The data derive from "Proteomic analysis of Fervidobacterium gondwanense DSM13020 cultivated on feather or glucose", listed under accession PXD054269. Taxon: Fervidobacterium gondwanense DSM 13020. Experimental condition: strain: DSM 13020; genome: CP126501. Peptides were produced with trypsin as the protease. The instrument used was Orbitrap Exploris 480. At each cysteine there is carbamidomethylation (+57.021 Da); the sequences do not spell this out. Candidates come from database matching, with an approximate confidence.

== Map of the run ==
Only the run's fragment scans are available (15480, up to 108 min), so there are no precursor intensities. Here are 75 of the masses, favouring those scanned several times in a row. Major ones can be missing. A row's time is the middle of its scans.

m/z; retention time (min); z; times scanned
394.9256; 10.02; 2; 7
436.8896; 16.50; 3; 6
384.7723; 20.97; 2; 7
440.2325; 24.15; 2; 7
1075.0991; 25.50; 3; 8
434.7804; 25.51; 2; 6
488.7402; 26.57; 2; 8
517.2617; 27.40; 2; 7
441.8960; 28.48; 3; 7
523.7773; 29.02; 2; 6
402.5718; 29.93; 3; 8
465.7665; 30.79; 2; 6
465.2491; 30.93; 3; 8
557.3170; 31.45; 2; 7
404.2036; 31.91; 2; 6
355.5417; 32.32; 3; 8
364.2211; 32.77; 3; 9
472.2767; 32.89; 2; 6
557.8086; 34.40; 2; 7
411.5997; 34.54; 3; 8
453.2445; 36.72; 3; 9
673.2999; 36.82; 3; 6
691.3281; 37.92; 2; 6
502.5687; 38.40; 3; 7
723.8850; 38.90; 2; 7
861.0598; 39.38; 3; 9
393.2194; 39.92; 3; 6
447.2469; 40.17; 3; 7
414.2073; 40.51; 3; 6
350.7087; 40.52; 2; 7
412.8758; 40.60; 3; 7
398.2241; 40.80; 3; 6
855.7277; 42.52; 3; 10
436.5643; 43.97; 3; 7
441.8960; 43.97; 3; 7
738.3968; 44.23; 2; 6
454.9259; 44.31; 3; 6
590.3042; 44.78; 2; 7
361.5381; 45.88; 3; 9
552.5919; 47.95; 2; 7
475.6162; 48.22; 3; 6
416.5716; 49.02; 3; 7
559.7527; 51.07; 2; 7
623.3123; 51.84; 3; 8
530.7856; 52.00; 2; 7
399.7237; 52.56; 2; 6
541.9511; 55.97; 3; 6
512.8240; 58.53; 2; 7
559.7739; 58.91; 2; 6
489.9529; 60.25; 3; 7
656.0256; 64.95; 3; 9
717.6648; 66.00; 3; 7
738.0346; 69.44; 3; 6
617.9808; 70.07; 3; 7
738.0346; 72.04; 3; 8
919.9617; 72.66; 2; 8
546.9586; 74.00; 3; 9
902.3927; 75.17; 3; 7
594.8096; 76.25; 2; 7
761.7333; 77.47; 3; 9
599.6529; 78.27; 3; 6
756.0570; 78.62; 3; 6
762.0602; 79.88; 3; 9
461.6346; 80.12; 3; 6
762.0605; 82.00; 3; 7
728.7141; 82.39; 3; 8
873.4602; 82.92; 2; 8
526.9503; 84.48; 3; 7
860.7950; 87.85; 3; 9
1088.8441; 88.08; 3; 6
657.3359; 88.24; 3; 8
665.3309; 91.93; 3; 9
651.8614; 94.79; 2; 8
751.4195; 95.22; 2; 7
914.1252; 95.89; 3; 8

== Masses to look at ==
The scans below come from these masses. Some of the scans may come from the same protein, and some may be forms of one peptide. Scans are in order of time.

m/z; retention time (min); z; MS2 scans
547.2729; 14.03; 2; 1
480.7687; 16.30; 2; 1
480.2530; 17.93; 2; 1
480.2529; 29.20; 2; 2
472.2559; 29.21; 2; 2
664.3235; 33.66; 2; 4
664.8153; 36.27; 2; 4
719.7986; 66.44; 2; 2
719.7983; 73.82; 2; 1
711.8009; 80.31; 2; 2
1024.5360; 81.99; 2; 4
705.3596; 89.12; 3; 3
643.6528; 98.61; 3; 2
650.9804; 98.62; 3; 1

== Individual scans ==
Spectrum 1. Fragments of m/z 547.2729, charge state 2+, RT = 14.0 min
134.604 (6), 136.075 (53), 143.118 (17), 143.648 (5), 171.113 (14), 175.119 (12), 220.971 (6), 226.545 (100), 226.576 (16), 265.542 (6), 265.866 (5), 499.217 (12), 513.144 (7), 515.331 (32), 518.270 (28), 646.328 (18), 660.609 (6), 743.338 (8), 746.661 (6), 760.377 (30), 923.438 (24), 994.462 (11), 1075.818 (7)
Peak assignments:
y1	175.119
y5	518.270
y6	646.328
y7	760.377
y8	923.438
y9	994.462
b2	171.113
y7-NH3	743.338
a2	143.118
Imm-Y	136.075
Likeliest peptide: VAYNQGNTAR
Match confidence: firm
Source protein: Peptide/nickel transport system substrate-binding protein (SAMN02745226_00706, A0A1M7SBG3)

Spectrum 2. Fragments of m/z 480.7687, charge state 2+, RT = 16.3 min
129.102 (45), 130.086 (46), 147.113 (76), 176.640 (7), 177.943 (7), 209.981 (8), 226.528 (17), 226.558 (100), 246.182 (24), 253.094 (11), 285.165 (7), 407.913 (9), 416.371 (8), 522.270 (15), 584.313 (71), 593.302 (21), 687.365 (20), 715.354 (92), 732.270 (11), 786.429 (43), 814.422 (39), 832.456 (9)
Peak assignments:
y1	147.113
y2	246.182
y7	832.456
b2	285.165
b5	584.313
b6	715.354
b7	814.422
y1-H2O	129.102
y1-NH3	130.086
a7	786.429
Likeliest peptide: QRVAEMVK
Match confidence: good
Source protein: Peptide/nickel transport system substrate-binding protein (SAMN02745226_00706, A0A1M7SBG3)

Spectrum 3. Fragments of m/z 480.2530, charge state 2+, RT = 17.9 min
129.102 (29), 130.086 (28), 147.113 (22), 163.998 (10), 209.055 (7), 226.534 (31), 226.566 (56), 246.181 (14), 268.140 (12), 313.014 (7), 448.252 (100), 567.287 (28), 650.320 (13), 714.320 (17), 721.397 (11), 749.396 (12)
Relative to scan 2, the neutral mass is about 1.03 Da lighter. The peaks in common include that scan's y1 and y2. Moved by the same mass: that scan's b6 to 714.320.
Peak assignments:
y1	147.113
y2	246.181
b2	268.140
b5	567.287
b6	714.320
y1-H2O	129.102
y1-NH3	130.086
b6-CH4SO	650.320
b7-CH4SO	749.396
parent-CH4SO++	448.252
Likeliest peptide: (pyro)-QRVAEM(ox)VK
Match confidence: firm
Source protein: Peptide/nickel transport system substrate-binding protein (SAMN02745226_00706, A0A1M7SBG3)

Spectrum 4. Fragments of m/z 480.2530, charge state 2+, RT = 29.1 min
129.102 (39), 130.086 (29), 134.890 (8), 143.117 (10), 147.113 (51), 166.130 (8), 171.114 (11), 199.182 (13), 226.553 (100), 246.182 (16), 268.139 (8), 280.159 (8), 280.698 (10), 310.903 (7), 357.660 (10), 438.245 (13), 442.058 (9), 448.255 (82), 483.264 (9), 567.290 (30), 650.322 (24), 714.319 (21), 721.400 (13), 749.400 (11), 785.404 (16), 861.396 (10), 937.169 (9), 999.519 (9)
Same precursor as scan 3, but 11 min later. Shared peaks include that scan's b2, b5, b6, y1 and y2.
Peak assignments:
y1	147.113
y2	246.182
b2	268.139
b4	438.245
b5	567.290
b6	714.319
b6++	357.660
y1-H2O	129.102
y1-NH3	130.086
b6-CH4SO	650.322
parent-CH4SO++	448.255
Likeliest peptide: (pyro)-QRVAEM(ox)VK
Match confidence: firm
Source protein: Peptide/nickel transport system substrate-binding protein (SAMN02745226_00706, A0A1M7SBG3)

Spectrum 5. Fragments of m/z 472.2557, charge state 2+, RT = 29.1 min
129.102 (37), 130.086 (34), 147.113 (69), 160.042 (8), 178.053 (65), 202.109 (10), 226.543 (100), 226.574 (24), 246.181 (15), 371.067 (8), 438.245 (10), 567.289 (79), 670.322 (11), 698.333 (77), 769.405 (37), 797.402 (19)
Relative to scan 3, this peptide measures about 15.99 Da lighter. The peaks in common include that scan's b5, y1 and y2. Shifted by that mass: scan 3's b6 to 698.333.
Peak assignments:
y1	147.113
y2	246.181
b4	438.245
b5	567.289
b6	698.333
b7	797.402
y1-H2O	129.102
y1-NH3	130.086
a7	769.405
Likeliest peptide: (pyro)-QRVAEMVK
Match confidence: firm
Source protein: Peptide/nickel transport system substrate-binding protein (SAMN02745226_00706, A0A1M7SBG3)

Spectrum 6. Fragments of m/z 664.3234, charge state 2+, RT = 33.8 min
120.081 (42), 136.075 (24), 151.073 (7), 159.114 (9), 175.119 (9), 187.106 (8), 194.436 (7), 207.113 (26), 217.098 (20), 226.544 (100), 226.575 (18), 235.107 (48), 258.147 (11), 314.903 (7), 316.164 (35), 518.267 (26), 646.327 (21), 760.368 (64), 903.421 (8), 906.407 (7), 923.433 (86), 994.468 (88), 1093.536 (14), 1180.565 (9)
Against scan 1, this peptide measures about 234.10 Da heavier. The peaks in common include scan 1's y1, y5, y6, y7, y8 and y9.
Peak assignments:
y1	175.119
y5	518.267
y6	646.327
y7	760.368
y8	923.433
y9	994.468
y10	1093.536
y11	1180.565
b2	235.107
y8-NH3	906.407
b2-H2O	217.098
b3-H2O	316.164
a2	207.113
int(SV-CO)	159.114
int(SV)	187.106
int(SVA)	258.147
Imm-F	120.081
Imm-Y	136.075
Likeliest peptide: FSVAYNQGNTAR
Match confidence: firm
Source protein: Peptide/nickel transport system substrate-binding protein (SAMN02745226_00706, A0A1M7SBG3)

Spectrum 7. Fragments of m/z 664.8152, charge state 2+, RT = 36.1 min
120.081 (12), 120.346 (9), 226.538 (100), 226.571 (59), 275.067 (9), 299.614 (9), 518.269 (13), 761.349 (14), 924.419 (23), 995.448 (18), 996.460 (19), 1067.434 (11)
Compared with scan 6, this peptide measures about 0.98 Da heavier. Shared peaks include that scan's y5. Moved by the same mass: that scan's y7 to 761.349, y8 to 924.419, y9 to 995.448.
Peak assignments:
y5	518.269
y7	761.349
y8	924.419
y9	995.448
Imm-F	120.081
Likeliest peptide: FSVAYNQ(deam)GNTAR
Match confidence: tentative
Next best: FSVAYN(deam)QGNTAR - speculative
These differ only in where the modification sits.
Source protein: Peptide/nickel transport system substrate-binding protein (SAMN02745226_00706, A0A1M7SBG3)

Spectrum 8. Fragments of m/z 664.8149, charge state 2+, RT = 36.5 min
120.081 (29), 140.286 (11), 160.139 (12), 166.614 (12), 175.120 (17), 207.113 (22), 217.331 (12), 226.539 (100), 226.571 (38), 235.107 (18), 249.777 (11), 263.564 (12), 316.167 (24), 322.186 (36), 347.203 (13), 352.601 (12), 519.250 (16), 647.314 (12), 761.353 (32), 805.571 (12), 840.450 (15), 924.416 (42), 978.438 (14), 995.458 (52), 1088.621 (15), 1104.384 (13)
Compared with scan 6, this peptide measures about 0.98 Da heavier. Recurring here: scan 6's b2 and y1. Shifted by that mass: scan 6's y5 to 519.250, y6 to 647.314, y7 to 761.353, y8 to 924.416, y9 to 995.458.
Peak assignments:
y1	175.120
y3	347.203
y5	519.250
y6	647.314
y7	761.353
y8	924.416
y9	995.458
b2	235.107
y9-NH3	978.438
b3-H2O	316.167
a2	207.113
Imm-F	120.081
Likeliest peptide: FSVAYNQGN(deam)TAR
Match confidence: firm
Source protein: Peptide/nickel transport system substrate-binding protein (SAMN02745226_00706, A0A1M7SBG3)

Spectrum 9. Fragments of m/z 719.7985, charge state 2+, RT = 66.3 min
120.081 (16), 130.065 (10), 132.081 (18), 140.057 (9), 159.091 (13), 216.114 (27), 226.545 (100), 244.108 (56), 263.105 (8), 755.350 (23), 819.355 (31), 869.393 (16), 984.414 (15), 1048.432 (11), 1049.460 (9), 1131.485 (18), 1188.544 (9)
Peak assignments:
y7	819.355
y9	1048.432
b2	244.108
y7-CH4SO	755.350
y8-CH4SO	869.393
y9-CH4SO	984.414
y10-CH4SO	1131.485
a2	216.114
Imm-F	120.081
Imm-W	159.091
Likeliest peptide: GWFDNPM(ox)RPGMD
Match confidence: tentative
Next best: GWFDNPMRPGM(ox)D - speculative
These differ only in where the modification sits.
Source protein: Peptide/nickel transport system substrate-binding protein (SAMN02745226_00706, A0A1M7SBG3), if the peptide is right

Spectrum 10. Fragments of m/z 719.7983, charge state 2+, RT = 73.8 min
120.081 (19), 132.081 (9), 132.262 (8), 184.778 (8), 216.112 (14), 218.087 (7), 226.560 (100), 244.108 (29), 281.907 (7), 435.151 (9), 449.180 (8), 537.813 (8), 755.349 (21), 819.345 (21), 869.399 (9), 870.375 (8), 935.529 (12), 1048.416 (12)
Peak assignments:
y4	435.151
y7	819.345
y9	1048.416
b2	244.108
y7-CH4SO	755.349
y8-CH4SO	869.399
a2	216.112
int(WFD)	449.180
Imm-F	120.081
Likeliest peptide: GWFDNPMRPGM(ox)D
Match confidence: tentative
Next best: GWFDNPM(ox)RPGMD - speculative; GWFDNPMRP(ox)GMD - speculative
These differ only in where the modification sits.
Source protein: Peptide/nickel transport system substrate-binding protein (SAMN02745226_00706, A0A1M7SBG3)

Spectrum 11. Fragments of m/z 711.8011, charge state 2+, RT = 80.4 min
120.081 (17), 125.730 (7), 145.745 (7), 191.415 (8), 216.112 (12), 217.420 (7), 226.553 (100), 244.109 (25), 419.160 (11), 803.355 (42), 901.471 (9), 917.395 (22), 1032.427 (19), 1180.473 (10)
Peak assignments:
y4	419.160
y7	803.355
y8	917.395
y9	1032.427
b2	244.109
a2	216.112
Imm-F	120.081
Likeliest peptide: GWFDNPMRPGMD
Match confidence: good
Source protein: Peptide/nickel transport system substrate-binding protein (SAMN02745226_00706, A0A1M7SBG3)

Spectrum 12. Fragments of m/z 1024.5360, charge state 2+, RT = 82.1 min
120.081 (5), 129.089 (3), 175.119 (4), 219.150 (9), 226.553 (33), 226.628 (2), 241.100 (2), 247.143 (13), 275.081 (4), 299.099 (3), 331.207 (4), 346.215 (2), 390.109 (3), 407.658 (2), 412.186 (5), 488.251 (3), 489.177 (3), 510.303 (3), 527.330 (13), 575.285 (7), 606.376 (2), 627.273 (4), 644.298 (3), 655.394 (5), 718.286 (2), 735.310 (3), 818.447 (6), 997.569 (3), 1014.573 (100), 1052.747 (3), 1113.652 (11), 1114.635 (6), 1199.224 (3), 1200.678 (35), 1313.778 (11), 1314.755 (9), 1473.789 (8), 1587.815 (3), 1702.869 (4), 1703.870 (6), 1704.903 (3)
Peak assignments:
y1	175.119
y3	331.207
y5	527.330
y6	655.394
y7	818.447
y9	1014.573
y10	1113.652
y11	1200.678
y12	1313.778
y13	1473.789
y14	1587.815
y15	1702.869
b2	247.143
b3	346.215
b5	575.285
b6	735.310
y5-NH3	510.303
b6-NH3	718.286
a2	219.150
int(NC)	275.081
int(DNC)	390.109
int(PVYQ)	488.251
int(VDNC)	489.177
Imm-F	120.081
y15 isotope	1703.870
Likeliest peptide: FVVDNCISVPVYQPVGVR
Match confidence: firm
Source protein: Peptide/nickel transport system substrate-binding protein (SAMN02745226_00706, A0A1M7SBG3)

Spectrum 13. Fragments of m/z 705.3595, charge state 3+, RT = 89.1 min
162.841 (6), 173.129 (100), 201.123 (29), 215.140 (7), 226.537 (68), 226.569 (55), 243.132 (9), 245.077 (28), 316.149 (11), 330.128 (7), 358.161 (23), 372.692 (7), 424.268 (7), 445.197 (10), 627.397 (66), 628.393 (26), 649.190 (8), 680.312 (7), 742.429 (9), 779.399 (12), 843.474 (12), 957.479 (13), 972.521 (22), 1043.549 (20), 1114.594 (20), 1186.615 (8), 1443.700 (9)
Peak assignments:
y6	627.397
y7	742.429
y8	843.474
y9	972.521
y10	1043.549
y11	1114.594
y14	1443.700
y18++	957.479
b2	201.123
b3	316.149
b4	445.197
a2	173.129
int(DE)	245.077
int(LDE)	358.161
int(PAVR)	424.268
Likeliest peptide: SLDELIEEAAAETDPAVRGK
Match confidence: firm
Source protein: Peptide/nickel transport system substrate-binding protein (SAMN02745226_00706, A0A1M7SBG3)

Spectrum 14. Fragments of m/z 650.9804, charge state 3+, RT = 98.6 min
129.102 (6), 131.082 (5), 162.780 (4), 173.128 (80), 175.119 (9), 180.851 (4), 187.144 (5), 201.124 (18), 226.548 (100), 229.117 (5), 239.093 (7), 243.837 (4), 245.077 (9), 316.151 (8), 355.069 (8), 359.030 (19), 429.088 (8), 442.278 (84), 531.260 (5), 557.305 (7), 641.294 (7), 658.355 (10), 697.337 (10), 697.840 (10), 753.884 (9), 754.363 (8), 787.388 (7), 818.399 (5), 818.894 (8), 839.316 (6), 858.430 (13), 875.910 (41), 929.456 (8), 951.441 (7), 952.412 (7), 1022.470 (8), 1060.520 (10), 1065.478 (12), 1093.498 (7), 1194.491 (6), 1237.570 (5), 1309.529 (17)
Relative to scan 13, this peptide measures about 163.14 Da lighter. Shared peaks include that scan's b2 and b3. Shifted by that mass, divided by the ion's charge: scan 13's y18++ to 875.910 (y16++ here).
Peak assignments:
y1	175.119
y4	442.278
y5	557.305
y6	658.355
y7	787.388
y8	858.430
y9	929.456
y13++	697.337
y14++	753.884
y15++	818.399
y16++	875.910
b2	201.124
b3	316.151
b8	951.441
b9	1022.470
b10	1093.498
a2	173.128
int(LD)	229.117
int(DE)	245.077
y13++ isotope	697.840
y15++ isotope	818.894
Likeliest peptide: SLDELIEEAAAETDPAVR and a sodium ion in place of a proton (+21.982 Da), position not fixed by the fragments
Match confidence: good
Source protein: Peptide/nickel transport system substrate-binding protein (SAMN02745226_00706, A0A1M7SBG3)

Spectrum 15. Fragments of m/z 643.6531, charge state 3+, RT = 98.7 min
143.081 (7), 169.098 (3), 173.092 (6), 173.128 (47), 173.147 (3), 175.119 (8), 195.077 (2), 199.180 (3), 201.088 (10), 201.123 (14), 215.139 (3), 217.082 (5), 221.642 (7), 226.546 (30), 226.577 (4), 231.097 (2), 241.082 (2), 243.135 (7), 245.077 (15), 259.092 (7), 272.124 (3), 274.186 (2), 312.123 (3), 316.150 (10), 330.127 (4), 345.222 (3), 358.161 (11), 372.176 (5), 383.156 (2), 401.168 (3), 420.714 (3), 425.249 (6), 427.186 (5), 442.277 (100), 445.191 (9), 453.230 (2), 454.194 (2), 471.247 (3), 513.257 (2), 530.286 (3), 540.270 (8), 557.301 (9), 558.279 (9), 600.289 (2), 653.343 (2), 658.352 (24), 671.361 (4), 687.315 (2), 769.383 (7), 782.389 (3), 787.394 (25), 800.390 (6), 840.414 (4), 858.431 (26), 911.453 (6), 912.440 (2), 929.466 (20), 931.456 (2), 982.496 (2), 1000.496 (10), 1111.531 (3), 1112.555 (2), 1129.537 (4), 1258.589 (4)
Compared with scan 14, this peptide measures about 21.98 Da lighter. Recurring here: that scan's b3, y1, y4, y5, y6, y7, y8 and y9.
Peak assignments:
y1	175.119
y2	274.186
y3	345.222
y4	442.277
y4++	221.642
y5	557.301
y6	658.352
y7	787.394
y8	858.431
y9	929.466
y11	1129.537
y12	1258.589
b2	201.123
b3	316.150
b4	445.191
b5	558.279
b6	671.361
y4-NH3	425.249
y7-H2O	769.383
y8-H2O	840.414
y8-H2O++	420.714
y9-NH3	912.440
y10-H2O	982.496
y11-H2O	1111.531
b4-H2O	427.186
b5-H2O	540.270
b6-H2O	653.343
b7-H2O	782.389
a2	173.128
int(AA)	143.081
int(PA)	169.098
int(EA-CO)	173.092
int(EA)	201.088
int(EL-CO)	215.139
int(TD)	217.082
int(ET)	231.097
int(EE-H2O)	241.082
int(EL)	243.135
int(DE)	245.077
int(EE)	259.092
int(EAA)	272.124
int(EEA)	330.127
int(LDE)	358.161
int(IEE)	372.176
int(EEAA)	401.168
int(LDEL)	471.247
Likeliest peptide: SLDELIEEAAAETDPAVR
Match confidence: firm
Source protein: Peptide/nickel transport system substrate-binding protein (SAMN02745226_00706, A0A1M7SBG3)

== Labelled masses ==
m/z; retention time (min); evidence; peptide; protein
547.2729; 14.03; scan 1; VAYNQGNTAR; Peptide/nickel transport system substrate-binding protein (A0A1M7SBG3)
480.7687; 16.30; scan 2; QRVAEMVK; Peptide/nickel transport system substrate-binding protein (A0A1M7SBG3)
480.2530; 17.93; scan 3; (pyro)-QRVAEM(ox)VK; Peptide/nickel transport system substrate-binding protein (A0A1M7SBG3)
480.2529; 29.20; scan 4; (pyro)-QRVAEM(ox)VK; Peptide/nickel transport system substrate-binding protein (A0A1M7SBG3)
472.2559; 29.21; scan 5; (pyro)-QRVAEMVK; Peptide/nickel transport system substrate-binding protein (A0A1M7SBG3)
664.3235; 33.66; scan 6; FSVAYNQGNTAR; Peptide/nickel transport system substrate-binding protein (A0A1M7SBG3)
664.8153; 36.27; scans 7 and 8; FSVAYNQGN(deam)TAR; Peptide/nickel transport system substrate-binding protein (A0A1M7SBG3)
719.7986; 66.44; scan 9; GWFDNPM(ox)RPGMD (only a guess); Peptide/nickel transport system substrate-binding protein (A0A1M7SBG3), if the peptide is right
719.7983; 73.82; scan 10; GWFDNPMRPGM(ox)D (site uncertain); Peptide/nickel transport system substrate-binding protein (A0A1M7SBG3)
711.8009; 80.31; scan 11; GWFDNPMRPGMD; Peptide/nickel transport system substrate-binding protein (A0A1M7SBG3)
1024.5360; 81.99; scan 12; FVVDNCISVPVYQPVGVR; Peptide/nickel transport system substrate-binding protein (A0A1M7SBG3)
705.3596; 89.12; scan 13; SLDELIEEAAAETDPAVRGK; Peptide/nickel transport system substrate-binding protein (A0A1M7SBG3)
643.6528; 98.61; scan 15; SLDELIEEAAAETDPAVR; Peptide/nickel transport system substrate-binding protein (A0A1M7SBG3)
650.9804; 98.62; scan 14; SLDELIEEAAAETDPAVR plus a sodium ion in place of a proton (+21.982 Da), site not determined; Peptide/nickel transport system substrate-binding protein (A0A1M7SBG3)

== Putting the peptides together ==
- Scans 1, 2, 3, 4, 5, 6, 7, 8, 10, 11, 12, 13, 14 and 15: 7 peptides of Peptide/nickel transport system substrate-binding protein (SAMN02745226_00706, A0A1M7SBG3). These scans cover residues 443-462, 545-564, 572-589 and 597-608 of its 616 residues. Scan 9 may belong here too.